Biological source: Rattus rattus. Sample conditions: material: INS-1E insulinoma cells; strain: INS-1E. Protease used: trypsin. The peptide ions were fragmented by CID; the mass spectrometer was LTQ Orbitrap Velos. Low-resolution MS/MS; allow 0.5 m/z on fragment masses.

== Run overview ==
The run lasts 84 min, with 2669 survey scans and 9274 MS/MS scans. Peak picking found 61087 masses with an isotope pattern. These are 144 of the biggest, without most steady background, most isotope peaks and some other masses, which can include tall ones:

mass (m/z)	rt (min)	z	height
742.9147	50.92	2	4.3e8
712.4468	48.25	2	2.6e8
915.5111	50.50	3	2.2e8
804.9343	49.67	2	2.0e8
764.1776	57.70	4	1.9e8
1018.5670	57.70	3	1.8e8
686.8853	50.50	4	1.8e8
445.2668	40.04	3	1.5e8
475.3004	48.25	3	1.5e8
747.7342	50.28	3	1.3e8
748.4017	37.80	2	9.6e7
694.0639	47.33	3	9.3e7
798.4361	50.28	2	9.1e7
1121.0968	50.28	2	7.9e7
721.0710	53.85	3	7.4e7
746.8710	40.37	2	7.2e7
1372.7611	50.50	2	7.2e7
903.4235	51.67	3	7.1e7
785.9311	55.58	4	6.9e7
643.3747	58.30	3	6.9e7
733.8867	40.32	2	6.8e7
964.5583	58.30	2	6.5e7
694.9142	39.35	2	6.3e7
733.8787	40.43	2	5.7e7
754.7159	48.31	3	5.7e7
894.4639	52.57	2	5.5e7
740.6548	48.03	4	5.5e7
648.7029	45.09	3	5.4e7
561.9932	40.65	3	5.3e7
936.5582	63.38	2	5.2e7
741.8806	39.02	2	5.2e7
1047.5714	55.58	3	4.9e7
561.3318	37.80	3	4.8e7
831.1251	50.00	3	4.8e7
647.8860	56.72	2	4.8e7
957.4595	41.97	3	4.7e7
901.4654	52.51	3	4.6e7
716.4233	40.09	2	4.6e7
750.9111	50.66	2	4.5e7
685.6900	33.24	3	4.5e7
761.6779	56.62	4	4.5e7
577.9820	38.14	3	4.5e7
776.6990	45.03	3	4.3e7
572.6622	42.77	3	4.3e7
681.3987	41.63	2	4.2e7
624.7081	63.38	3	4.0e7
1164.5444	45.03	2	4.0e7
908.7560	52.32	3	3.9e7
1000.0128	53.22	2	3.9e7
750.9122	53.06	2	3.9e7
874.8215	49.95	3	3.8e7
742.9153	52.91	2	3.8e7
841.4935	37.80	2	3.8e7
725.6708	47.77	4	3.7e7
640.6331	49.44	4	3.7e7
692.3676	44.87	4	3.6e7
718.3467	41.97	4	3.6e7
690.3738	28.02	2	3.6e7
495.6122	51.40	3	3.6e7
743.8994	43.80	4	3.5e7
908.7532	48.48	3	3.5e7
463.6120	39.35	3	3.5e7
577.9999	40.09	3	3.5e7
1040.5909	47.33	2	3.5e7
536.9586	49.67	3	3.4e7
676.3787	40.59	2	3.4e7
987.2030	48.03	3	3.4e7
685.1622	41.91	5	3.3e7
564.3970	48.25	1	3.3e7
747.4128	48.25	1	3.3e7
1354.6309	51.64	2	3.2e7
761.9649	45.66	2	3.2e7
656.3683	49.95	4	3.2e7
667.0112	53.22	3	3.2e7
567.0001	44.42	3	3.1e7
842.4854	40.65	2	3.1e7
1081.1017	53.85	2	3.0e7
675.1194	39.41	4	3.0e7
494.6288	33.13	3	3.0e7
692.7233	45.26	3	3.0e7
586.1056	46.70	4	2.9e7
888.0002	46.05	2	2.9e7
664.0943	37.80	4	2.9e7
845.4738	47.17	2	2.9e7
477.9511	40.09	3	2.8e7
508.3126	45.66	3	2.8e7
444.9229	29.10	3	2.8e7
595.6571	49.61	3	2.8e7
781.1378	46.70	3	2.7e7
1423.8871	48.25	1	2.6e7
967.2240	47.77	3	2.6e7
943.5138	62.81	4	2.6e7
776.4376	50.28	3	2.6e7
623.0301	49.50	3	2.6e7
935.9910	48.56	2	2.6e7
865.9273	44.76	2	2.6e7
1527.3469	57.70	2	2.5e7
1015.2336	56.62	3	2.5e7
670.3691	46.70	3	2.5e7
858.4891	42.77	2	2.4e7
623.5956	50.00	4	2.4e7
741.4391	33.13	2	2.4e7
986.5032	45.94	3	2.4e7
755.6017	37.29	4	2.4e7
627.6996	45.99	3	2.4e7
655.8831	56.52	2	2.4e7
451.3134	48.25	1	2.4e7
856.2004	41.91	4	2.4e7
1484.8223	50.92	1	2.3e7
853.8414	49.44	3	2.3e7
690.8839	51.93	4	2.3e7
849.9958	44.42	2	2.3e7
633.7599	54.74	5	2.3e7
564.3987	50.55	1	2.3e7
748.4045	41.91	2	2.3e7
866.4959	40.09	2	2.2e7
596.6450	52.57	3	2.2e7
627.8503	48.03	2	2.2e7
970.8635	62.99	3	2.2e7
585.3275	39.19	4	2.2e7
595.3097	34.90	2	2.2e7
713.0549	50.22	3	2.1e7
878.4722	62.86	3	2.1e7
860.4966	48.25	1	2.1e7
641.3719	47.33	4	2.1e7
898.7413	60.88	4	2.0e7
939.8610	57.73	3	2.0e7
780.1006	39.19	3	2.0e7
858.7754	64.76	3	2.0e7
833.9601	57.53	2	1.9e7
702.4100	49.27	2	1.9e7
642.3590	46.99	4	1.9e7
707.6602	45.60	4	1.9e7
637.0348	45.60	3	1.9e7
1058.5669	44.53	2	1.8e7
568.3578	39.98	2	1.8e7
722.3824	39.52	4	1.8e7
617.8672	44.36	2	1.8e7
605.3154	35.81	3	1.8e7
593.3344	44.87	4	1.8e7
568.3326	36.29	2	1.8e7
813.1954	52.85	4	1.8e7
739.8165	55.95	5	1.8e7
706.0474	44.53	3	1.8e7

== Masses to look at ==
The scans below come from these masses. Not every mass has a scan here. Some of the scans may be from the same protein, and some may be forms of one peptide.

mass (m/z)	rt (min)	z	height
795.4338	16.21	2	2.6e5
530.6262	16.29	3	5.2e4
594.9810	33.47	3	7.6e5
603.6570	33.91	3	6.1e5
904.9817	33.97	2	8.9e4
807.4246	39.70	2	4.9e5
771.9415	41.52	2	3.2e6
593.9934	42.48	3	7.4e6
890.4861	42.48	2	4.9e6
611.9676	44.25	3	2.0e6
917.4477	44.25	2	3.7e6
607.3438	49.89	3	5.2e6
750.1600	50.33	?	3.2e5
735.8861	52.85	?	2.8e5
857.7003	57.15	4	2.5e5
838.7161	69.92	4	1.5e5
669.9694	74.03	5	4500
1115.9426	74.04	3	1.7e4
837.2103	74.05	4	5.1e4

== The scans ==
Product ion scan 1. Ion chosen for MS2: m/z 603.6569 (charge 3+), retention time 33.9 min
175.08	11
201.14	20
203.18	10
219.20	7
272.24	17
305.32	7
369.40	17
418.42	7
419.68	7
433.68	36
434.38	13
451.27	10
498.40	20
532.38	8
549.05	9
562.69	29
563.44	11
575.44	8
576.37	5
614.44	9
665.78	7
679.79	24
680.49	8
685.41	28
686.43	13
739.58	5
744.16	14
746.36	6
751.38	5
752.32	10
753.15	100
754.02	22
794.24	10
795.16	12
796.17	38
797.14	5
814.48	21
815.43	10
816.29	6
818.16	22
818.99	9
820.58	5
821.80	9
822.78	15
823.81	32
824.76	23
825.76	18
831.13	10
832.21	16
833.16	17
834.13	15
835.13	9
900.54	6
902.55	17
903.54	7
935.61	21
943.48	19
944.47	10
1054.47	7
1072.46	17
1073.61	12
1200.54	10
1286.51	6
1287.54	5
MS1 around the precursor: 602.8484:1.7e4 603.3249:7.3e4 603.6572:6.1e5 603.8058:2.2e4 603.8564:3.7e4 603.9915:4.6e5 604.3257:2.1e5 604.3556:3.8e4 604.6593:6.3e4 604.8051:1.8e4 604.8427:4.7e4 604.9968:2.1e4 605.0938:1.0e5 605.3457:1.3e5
Sequence: [+304.2054]-K[+304.2054]EEEAYFER
Probability correct: 99%
From: Pre-mRNA-splicing factor 18 (Prpf18, Q9JKB8, Rattus norvegicus)
Peak annotations: 175.08 (y1 +R), 451.27 (y3 +FE), 614.44 (y4 +Y), 685.41 (y5 +A), 814.48 (y6 +E), 943.48 (y7 +E), 1072.46 (y8 +E), 369.40 (b1^2 +[+304.2054]-K[+304.2054]), 433.68 (b2^2 +E), 498.40 (b3^2 +E), 562.69 (b4^2 +E), 679.79 (b6^2 +AY), 753.15 (b7^2 +F), 818.16 (b8^2 +E), 1054.47 (y8-H2O), 686.43 (y5 13C), 815.43 (y6 13C), 944.47 (y7 13C), 1073.61 (y8 13C)

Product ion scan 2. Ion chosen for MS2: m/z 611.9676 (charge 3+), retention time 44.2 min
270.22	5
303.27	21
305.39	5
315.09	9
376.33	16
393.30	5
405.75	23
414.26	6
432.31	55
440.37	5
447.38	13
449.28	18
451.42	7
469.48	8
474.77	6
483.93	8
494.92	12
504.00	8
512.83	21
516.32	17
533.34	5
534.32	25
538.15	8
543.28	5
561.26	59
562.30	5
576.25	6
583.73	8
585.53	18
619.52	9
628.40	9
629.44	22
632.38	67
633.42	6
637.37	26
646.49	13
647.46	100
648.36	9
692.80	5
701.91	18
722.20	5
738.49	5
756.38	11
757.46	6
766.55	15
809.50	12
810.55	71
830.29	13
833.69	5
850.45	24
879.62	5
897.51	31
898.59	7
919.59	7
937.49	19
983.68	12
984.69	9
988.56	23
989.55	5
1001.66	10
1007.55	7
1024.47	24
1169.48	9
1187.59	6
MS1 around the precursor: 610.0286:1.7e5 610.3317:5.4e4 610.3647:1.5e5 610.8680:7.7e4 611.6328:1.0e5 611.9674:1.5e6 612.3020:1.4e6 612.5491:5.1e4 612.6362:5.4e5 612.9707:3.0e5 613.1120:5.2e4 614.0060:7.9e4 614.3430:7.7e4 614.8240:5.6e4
Sequence: [+304.2054]-AASIYSSW[+31.9898]AEEQR
Probability correct: 90%
From: Golgi brefeldin A resistant guanine nucleotide exchange factor 1 (Gbf1, F1M8X9, Rattus norvegicus)
Peak annotations: 303.27 (y2 +QR), 432.31 (y3 +E), 561.26 (y4 +E), 632.38 (y5 +A), 850.45 (y6 +W[+31.9898]), 937.49 (y7 +S), 469.48 (y7^2), 1024.47 (y8 +S), 512.83 (y8^2), 1187.59 (y9 +Y), 376.33 (b1 +[+304.2054]-A), 447.38 (b2 +A), 534.32 (b3 +S), 647.46 (b4 +I), 810.55 (b5 +Y), 897.51 (b6 +S), 449.28 (b6^2), 637.37 (b9^2 +SW[+31.9898]A), 701.91 (b10^2 +E), 766.55 (b11^2 +E), 414.26 (y3-H2O), 543.28 (y4-H2O), 1007.55 (y8-NH3), 585.53 (y9-H2O^2), 516.32 (b3-H2O), 629.44 (b4-H2O), 879.62 (b6-H2O), 440.37 (b6-H2O^2), 483.93 (b7-H2O^2), 628.40 (b9-H2O^2), 619.52 (a4), 562.30 (y4 13C), 633.42 (y5 13C), 648.36 (b4 13C), 898.59 (b6 13C)

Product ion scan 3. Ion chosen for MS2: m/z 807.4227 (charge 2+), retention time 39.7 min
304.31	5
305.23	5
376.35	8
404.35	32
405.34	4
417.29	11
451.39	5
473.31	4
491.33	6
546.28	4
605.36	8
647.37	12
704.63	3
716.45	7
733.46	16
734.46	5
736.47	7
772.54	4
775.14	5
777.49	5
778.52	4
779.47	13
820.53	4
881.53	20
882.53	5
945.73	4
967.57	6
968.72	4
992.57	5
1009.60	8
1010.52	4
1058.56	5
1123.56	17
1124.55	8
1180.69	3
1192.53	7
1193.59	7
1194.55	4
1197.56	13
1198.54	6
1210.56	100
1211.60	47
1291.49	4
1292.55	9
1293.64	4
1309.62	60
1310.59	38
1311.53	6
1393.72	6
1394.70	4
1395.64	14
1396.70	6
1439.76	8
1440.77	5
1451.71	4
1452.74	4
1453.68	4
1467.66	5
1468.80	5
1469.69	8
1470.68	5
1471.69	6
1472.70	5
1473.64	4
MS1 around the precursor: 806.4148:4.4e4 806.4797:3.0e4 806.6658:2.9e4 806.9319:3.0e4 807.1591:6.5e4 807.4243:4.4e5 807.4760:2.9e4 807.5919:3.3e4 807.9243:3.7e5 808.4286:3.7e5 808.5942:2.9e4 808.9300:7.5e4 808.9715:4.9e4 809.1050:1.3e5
Sequence: [+304.2054]-VSNQSFTEIER
Probability correct: 99%
From: ADP-ribosylation factor GTPase-activating protein 2 (Arfgap2, Q3MID3, Rattus norvegicus)
Peak annotations: 304.31 (y2 +ER), 417.29 (y3 +I), 546.28 (y4 +E), 647.37 (y5 +T), 881.53 (y7 +SF), 1009.60 (y8 +Q), 1123.56 (y9 +N), 1210.56 (y10 +S), 404.35 (b1 +[+304.2054]-V), 491.33 (b2 +S), 605.36 (b3 +N), 733.46 (b4 +Q), 820.53 (b5 +S), 967.57 (b6 +F), 1197.56 (b8 +TE), 1439.76 (b10 +IE), 777.49 (y6-NH3), 992.57 (y8-NH3), 1192.53 (y10-H2O), 473.31 (b2-H2O), 716.45 (b4-NH3), 1180.69 (b8-NH3), 376.35 (a1), 405.34 (b1 13C), 734.46 (b4 13C), 882.53 (y7 13C), 968.72 (b6 13C), 1010.52 (y8 13C), 1124.55 (y9 13C), 1198.54 (b8 13C), 1211.60 (y10 13C), 1440.77 (b10 13C)

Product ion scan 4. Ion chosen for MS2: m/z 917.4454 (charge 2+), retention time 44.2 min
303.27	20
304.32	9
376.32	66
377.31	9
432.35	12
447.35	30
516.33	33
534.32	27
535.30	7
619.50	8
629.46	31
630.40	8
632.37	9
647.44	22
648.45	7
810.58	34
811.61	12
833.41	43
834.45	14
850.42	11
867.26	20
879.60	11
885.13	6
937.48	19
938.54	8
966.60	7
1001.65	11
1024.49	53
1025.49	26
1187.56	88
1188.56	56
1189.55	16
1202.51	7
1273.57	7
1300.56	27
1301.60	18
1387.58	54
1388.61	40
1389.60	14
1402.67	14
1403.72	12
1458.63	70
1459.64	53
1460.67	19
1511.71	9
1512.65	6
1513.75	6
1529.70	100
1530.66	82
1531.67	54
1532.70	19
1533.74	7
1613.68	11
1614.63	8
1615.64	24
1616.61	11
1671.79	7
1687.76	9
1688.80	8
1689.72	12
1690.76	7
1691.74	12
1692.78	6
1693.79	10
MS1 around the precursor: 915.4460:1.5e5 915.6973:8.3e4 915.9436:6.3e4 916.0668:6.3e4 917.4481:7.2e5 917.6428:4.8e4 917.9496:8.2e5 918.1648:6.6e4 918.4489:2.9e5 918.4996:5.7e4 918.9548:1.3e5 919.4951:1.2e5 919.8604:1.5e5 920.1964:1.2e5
Same neutral mass as scan 2, in a different charge state and at about the same time. Recurring here: scan 2's b5, y2, y3, y5, y6, y7, y8 and y9.
Sequence: [+304.2054]-AASIYSSW[+31.9898]AEEQR
Probability correct: 90%
From: Golgi brefeldin A resistant guanine nucleotide exchange factor 1 (Gbf1, F1M8X9, Rattus norvegicus)
Peak annotations: 303.27 (y2 +QR), 432.35 (y3 +E), 632.37 (y5 +AE), 850.42 (y6 +W[+31.9898]), 937.48 (y7 +S), 1024.49 (y8 +S), 1187.56 (y9 +Y), 1300.56 (y10 +I), 1387.58 (y11 +S), 1458.63 (y12 +A), 376.32 (b1 +[+304.2054]-A), 447.35 (b2 +A), 534.32 (b3 +S), 647.44 (b4 +I), 810.58 (b5 +Y), 1202.51 (b8 +SSW[+31.9898]), 1273.57 (b9 +A), 1402.67 (b10 +E), 833.41 (y6-NH3), 516.33 (b3-H2O), 629.46 (b4-H2O), 879.60 (b6-H2O), 966.60 (b7-H2O), 1513.75 (b11-H2O), 619.50 (a4), 377.31 (b1 13C), 535.30 (b3 13C), 648.45 (b4 13C), 811.61 (b5 13C), 834.45 (y6-NH3 13C), 938.54 (y7 13C), 1025.49 (y8 13C), 1188.56 (y9 13C), 1301.60 (y10 13C), 1388.61 (y11 13C), 1403.72 (b10 13C), 1459.64 (y12 13C)

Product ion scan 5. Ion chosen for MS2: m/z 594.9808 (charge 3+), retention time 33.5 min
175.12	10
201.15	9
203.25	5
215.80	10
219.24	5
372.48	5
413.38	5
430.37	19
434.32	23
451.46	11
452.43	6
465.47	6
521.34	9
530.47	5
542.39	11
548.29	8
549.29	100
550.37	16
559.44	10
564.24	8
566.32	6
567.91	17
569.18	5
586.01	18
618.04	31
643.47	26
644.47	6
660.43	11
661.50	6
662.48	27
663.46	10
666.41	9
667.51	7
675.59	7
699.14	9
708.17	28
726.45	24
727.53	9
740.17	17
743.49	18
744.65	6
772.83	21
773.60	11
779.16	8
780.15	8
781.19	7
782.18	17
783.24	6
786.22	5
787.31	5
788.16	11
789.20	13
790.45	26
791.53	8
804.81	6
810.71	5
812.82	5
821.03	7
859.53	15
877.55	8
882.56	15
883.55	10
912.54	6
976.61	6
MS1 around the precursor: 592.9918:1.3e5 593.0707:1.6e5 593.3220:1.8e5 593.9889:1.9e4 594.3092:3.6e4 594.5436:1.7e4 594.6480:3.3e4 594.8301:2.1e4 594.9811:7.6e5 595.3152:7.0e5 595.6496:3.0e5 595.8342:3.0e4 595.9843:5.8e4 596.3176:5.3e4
Sequence: [+304.2054]-EDIQSVM[+15.9949]TEVRR
Probability correct: 99%
From: Coatomer subunit beta (Copb1, P23514, Rattus norvegicus)
Peak annotations: 175.12 (y1 +R), 430.37 (y3 +VR), 215.80 (y3^2), 559.44 (y4 +E), 660.43 (y5 +T), 618.04 (y10^2), 675.59 (y11^2 +D), 434.32 (b1 +[+304.2054]-E), 549.29 (b2 +D), 662.48 (b3 +I), 790.45 (b4 +Q), 877.55 (b5 +S), 976.61 (b6 +V), 413.38 (y3-NH3), 542.39 (y4-NH3), 666.41 (y11-H2O^2), 859.53 (b5-H2O), 521.34 (a2), 550.37 (b2 13C), 661.50 (y5 13C), 663.46 (b3 13C), 791.53 (b4 13C)

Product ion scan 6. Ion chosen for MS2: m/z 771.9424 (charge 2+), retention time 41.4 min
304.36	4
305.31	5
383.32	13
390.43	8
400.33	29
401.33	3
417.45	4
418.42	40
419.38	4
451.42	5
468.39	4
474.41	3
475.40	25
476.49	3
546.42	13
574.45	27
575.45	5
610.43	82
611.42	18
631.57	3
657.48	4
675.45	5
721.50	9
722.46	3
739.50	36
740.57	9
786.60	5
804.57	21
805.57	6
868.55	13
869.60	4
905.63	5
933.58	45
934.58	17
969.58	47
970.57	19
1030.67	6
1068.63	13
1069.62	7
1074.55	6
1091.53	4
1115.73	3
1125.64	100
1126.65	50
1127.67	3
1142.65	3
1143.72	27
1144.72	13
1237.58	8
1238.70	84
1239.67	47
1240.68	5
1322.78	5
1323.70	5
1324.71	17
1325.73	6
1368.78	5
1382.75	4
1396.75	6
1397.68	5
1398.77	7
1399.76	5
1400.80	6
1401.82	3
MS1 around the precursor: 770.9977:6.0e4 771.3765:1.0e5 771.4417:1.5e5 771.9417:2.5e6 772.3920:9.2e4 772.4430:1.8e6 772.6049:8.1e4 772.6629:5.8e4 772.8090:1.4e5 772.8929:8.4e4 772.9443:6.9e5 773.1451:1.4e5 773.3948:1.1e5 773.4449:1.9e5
Sequence: [+304.2054]-LGVTEEPIPQR
Probability correct: 99%
From: Marker of proliferation Ki-67 (Mki67, D4A0Y6, Rattus norvegicus)
Peak annotations: 400.33 (y3 +PQR), 610.43 (y5 +PI), 739.50 (y6 +E), 868.55 (y7 +E), 969.58 (y8 +T), 1068.63 (y9 +V), 1125.64 (y10 +G), 418.42 (b1 +[+304.2054]-L), 475.40 (b2 +G), 574.45 (b3 +V), 675.45 (b4 +T), 804.57 (b5 +E), 933.58 (b6 +E), 1030.67 (b7 +P), 1143.72 (b8 +I), 1368.78 (b10 +PQ), 383.32 (y3-NH3), 721.50 (y6-H2O), 657.48 (b4-H2O), 786.60 (b5-H2O), 390.43 (a1), 546.42 (a3), 905.63 (a6), 1115.73 (a8), 401.33 (y3 13C), 419.38 (b1 13C), 476.49 (b2 13C), 575.45 (b3 13C), 611.42 (y5 13C), 740.57 (y6 13C), 805.57 (b5 13C), 869.60 (y7 13C), 934.58 (b6 13C), 970.57 (y8 13C), 1069.62 (y9 13C), 1126.65 (y10 13C), 1144.72 (b8 13C)

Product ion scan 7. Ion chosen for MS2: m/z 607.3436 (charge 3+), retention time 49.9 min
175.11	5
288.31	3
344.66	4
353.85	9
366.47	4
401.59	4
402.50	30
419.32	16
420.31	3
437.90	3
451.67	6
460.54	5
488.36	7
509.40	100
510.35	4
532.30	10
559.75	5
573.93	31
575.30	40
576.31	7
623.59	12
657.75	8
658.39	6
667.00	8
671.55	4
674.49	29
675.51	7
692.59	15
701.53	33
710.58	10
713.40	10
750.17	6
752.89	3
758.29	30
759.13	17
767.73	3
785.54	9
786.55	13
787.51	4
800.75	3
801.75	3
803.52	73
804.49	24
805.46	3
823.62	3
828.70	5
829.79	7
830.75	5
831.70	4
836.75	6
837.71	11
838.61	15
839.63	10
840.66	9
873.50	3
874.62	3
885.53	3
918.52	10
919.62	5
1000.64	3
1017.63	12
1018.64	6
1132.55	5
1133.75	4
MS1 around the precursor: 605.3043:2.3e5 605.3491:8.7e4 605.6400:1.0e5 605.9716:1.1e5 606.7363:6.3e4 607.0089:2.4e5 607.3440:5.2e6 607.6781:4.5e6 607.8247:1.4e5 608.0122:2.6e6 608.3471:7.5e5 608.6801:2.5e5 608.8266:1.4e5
Sequence: [+304.2054]-NLRDVDEVSSLLR
Probability correct: 99%
From: T-complex protein 1 subunit theta (Cct8, D4ACB8, Rattus norvegicus)
Peak annotations: 175.11 (y1 +R), 488.36 (y4 +SLL), 575.30 (y5 +S), 674.49 (y6 +V), 918.52 (y8 +DE), 1132.55 (y10 +DV), 701.53 (y12^2 +LR), 419.32 (b1 +[+304.2054]-N), 532.30 (b2 +L), 573.93 (b7^2), 623.59 (b8^2 +V), 667.00 (b9^2 +S), 710.58 (b10^2 +S), 823.62 (b12^2 +LL), 692.59 (y12-H2O^2), 671.55 (b3-NH3), 885.53 (b5-NH3), 402.50 (y7^2 or b4^2), 509.40 (y9^2 or b6^2), 785.54 (b4-H2O or y7-H2O), 786.55 (b4-NH3 or y7-NH3), 803.52 (y7 or b4), 1017.63 (y9 or b6), 420.31 (b1 13C), 576.31 (y5 13C), 675.51 (y6 13C), 919.62 (y8 13C)

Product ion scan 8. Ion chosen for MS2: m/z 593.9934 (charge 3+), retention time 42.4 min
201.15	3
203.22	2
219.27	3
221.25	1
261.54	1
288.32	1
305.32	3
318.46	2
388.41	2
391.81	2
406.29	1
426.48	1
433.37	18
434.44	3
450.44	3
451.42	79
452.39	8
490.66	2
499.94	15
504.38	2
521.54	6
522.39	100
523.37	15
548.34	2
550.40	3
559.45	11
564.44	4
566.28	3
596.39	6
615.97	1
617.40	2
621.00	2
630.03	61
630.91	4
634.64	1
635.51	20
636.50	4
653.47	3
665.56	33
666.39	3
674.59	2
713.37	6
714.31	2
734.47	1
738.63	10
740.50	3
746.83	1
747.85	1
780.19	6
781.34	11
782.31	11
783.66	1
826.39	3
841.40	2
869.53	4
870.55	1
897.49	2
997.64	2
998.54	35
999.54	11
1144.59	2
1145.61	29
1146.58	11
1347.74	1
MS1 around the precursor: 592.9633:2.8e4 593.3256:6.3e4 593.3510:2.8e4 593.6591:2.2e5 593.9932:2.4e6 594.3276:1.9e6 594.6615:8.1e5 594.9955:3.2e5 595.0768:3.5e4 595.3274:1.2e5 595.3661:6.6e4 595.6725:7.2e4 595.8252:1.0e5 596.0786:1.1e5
Sequence: [+304.2054]-QYGSEEFLAK[+304.2054]
Probability correct: 99%
From: T-complex protein 1 subunit theta (Cct8, D4ACB8, Rattus norvegicus)
Peak annotations: 451.42 (y1 +K[+304.2054]), 522.39 (y2 +A), 635.51 (y3 +L), 318.46 (y3^2), 391.81 (y4^2 +F), 1347.74 (y9), 433.37 (b1 +[+304.2054]-Q), 596.39 (b2 +Y), 653.47 (b3 +G), 740.50 (b4 +S), 869.53 (b5 +E), 998.54 (b6 +E), 499.94 (b6^2), 1145.61 (b7 +F), 630.03 (b8^2 +L), 665.56 (b9^2 +A), 504.38 (y2-H2O), 621.00 (b8-H2O^2), 452.39 (y1 13C), 523.37 (y2 13C), 636.50 (y3 13C), 870.55 (b5 13C), 999.54 (b6 13C), 1146.58 (b7 13C)

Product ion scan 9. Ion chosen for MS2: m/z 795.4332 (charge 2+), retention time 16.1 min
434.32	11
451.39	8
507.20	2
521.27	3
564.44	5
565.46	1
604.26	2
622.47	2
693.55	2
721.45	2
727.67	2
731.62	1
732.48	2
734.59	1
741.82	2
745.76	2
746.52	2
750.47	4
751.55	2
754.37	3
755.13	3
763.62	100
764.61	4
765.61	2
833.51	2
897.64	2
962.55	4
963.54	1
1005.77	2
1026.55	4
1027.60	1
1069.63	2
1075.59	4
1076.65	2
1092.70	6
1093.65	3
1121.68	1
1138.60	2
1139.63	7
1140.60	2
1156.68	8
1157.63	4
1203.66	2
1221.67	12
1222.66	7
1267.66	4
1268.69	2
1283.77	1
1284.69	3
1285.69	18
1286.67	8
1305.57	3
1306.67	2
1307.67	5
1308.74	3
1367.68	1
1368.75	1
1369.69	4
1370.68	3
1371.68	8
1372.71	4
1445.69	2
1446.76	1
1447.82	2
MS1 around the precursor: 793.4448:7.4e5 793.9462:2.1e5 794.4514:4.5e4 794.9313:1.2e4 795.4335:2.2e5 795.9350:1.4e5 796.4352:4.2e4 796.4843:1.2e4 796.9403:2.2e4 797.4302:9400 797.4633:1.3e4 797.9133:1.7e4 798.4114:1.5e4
Sequence: [+304.2054]-ESTQM[+15.9949]ELK[+304.2054]
Probability correct: 90%
From: Proline-rich coiled-coil 2B (Prrc2b, D3ZZ51, Rattus norvegicus)
Peak annotations: 451.39 (y1 +K[+304.2054]), 564.44 (y2 +L), 693.55 (y3 +E), 1156.68 (y7), 434.32 (b1 +[+304.2054]-E), 521.27 (b2 +S), 622.47 (b3 +T), 750.47 (b4 +Q), 1026.55 (b6 +M[+15.9949]E), 604.26 (b3-H2O), 732.48 (b4-H2O), 565.46 (y2 13C), 751.55 (b4 13C), 1027.60 (b6 13C), 1157.63 (y7 13C)

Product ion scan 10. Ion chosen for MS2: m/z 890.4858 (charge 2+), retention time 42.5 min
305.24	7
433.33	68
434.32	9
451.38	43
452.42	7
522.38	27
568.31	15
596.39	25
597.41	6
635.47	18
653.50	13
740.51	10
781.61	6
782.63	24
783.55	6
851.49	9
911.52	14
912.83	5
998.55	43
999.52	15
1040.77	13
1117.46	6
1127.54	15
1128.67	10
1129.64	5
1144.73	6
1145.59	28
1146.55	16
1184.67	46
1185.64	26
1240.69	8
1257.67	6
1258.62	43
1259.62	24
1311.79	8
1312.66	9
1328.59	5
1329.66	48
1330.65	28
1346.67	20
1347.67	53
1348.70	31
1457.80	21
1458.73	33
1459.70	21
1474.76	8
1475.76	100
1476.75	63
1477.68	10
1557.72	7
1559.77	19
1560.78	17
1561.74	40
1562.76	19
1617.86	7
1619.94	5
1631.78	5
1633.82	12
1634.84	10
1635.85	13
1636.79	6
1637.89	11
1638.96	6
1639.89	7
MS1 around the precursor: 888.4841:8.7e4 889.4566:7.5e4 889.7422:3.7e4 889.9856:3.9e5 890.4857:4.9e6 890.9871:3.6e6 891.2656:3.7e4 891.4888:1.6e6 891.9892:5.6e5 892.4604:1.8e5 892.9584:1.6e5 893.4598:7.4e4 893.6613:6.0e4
The same neutral mass as scan 8, at another charge and at about the same time. The peaks in common include that scan's b3, b4, b6, b7, y1, y2, y3 and y9.
Sequence: [+304.2054]-QYGSEEFLAK[+304.2054]
Probability correct: 99%
From: T-complex protein 1 subunit theta (Cct8, D4ACB8, Rattus norvegicus)
Peak annotations: 451.38 (y1 +K[+304.2054]), 522.38 (y2 +A), 635.47 (y3 +L), 782.63 (y4 +F), 911.52 (y5 +E), 1040.77 (y6 +E), 1184.67 (y8 +GS), 1347.67 (y9 +Y), 433.33 (b1 +[+304.2054]-Q), 596.39 (b2 +Y), 653.50 (b3 +G), 740.51 (b4 +S), 998.55 (b6 +EE), 1145.59 (b7 +F), 1258.62 (b8 +L), 1329.66 (b9 +A), 851.49 (b5-H2O), 1240.69 (b8-H2O), 1311.79 (b9-H2O), 1312.66 (b9-NH3), 568.31 (a2), 1127.54 (b7-H2O or y7), 452.42 (y1 13C), 597.41 (b2 13C), 783.55 (y4 13C), 999.52 (b6 13C), 1146.55 (b7 13C), 1185.64 (y8 13C), 1259.62 (b8 13C), 1330.65 (b9 13C), 1348.70 (y9 13C)

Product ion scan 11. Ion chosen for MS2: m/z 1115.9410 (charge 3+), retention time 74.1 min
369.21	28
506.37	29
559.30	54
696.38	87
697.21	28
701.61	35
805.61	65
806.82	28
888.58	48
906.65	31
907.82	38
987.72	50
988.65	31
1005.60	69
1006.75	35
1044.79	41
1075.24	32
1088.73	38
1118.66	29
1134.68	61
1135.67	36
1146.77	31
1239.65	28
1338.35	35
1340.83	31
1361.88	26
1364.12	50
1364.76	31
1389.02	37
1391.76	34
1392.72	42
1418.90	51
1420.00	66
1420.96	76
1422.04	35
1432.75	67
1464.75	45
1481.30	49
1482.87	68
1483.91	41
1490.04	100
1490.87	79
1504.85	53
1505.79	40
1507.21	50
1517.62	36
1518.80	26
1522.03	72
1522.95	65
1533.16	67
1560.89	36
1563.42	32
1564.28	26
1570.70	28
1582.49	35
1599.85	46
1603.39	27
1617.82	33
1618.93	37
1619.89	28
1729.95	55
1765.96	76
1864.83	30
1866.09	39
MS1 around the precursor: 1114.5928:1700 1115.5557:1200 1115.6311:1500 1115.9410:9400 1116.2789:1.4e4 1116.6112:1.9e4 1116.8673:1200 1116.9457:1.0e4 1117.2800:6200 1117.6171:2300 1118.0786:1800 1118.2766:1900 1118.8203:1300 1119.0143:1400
Sequence: [+304.2054]-NSAVETVEQELLFVGSETGK[+304.2054]LLAM[+15.9949]R
Probability correct: 99%
From: Probable ATP-dependent RNA helicase DDX52 (Ddx52, Q99PT0, Rattus norvegicus)
Peak annotations: 1482.87 (y11), 1464.75 (y24^2), 805.61 (b5), 906.65 (b6 +T), 1005.60 (b7 +V), 1134.68 (b8 +E), 1391.76 (b10 +QE), 1504.85 (b11 +L), 1364.12 (b20^2), 888.58 (b6-H2O), 506.37 (y4 or b2), 1420.96 (y23^2 or b21^2), 1006.75 (b7 13C), 1135.67 (b8 13C), 1483.91 (y11 13C), 1505.79 (b11 13C)

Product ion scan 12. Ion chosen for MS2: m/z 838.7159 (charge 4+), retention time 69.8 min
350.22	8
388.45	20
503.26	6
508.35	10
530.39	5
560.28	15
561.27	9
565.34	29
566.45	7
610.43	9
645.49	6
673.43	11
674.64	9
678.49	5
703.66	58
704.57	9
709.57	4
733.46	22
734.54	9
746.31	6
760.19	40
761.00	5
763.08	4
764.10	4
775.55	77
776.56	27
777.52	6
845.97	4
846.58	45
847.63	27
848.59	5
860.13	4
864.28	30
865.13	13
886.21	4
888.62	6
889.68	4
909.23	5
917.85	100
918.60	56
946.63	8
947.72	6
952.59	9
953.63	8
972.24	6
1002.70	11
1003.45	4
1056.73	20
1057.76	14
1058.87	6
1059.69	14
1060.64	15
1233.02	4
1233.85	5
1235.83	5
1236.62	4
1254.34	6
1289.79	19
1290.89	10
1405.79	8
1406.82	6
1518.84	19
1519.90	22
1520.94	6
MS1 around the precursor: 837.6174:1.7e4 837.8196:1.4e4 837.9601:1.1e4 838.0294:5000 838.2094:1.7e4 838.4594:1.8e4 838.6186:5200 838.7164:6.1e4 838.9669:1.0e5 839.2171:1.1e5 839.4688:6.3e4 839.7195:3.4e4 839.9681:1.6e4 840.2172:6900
Sequence: not identified

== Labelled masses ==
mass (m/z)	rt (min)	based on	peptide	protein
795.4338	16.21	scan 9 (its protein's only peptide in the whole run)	[+304.2054]-ESTQM[+15.9949]ELK[+304.2054]	Prrc2b (rests on one peptide)
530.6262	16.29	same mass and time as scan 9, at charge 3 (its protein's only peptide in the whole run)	[+304.2054]-ESTQM[+15.9949]ELK[+304.2054]	Prrc2b (rests on one peptide)
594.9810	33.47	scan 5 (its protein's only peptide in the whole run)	[+304.2054]-EDIQSVM[+15.9949]TEVRR	Copb1 (rests on one peptide)
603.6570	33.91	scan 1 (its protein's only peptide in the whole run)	[+304.2054]-K[+304.2054]EEEAYFER	Prpf18 (rests on one peptide)
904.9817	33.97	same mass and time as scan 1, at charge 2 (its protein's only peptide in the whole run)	[+304.2054]-K[+304.2054]EEEAYFER	Prpf18 (rests on one peptide)
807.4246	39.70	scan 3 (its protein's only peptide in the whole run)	[+304.2054]-VSNQSFTEIER	Arfgap2 (rests on one peptide)
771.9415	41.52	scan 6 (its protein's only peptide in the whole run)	[+304.2054]-LGVTEEPIPQR	Mki67 (rests on one peptide)
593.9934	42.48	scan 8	[+304.2054]-QYGSEEFLAK[+304.2054]	Cct8
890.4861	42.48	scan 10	[+304.2054]-QYGSEEFLAK[+304.2054]	Cct8
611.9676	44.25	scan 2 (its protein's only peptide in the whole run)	[+304.2054]-AASIYSSW[+31.9898]AEEQR	Gbf1 (rests on one peptide)
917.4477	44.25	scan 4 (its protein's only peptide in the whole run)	[+304.2054]-AASIYSSW[+31.9898]AEEQR	Gbf1 (rests on one peptide)
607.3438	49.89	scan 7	[+304.2054]-NLRDVDEVSSLLR	Cct8
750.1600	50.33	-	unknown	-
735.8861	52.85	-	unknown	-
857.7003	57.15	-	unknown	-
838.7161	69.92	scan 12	unknown	-
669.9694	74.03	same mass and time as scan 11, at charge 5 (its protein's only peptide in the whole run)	[+304.2054]-NSAVETVEQELLFVGSETGK[+304.2054]LLAM[+15.9949]R	Ddx52 (rests on one peptide)
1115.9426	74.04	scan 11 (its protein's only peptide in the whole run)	[+304.2054]-NSAVETVEQELLFVGSETGK[+304.2054]LLAM[+15.9949]R	Ddx52 (rests on one peptide)
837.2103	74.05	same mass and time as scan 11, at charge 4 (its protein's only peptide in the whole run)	[+304.2054]-NSAVETVEQELLFVGSETGK[+304.2054]LLAM[+15.9949]R	Ddx52 (rests on one peptide)

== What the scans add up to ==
- Scans 7, 8 and 10: 2 peptides of T-complex protein 1 subunit theta (Cct8, D4ACB8, Rattus norvegicus). These scans cover residues 153-165 and 172-181 of its 548 residues.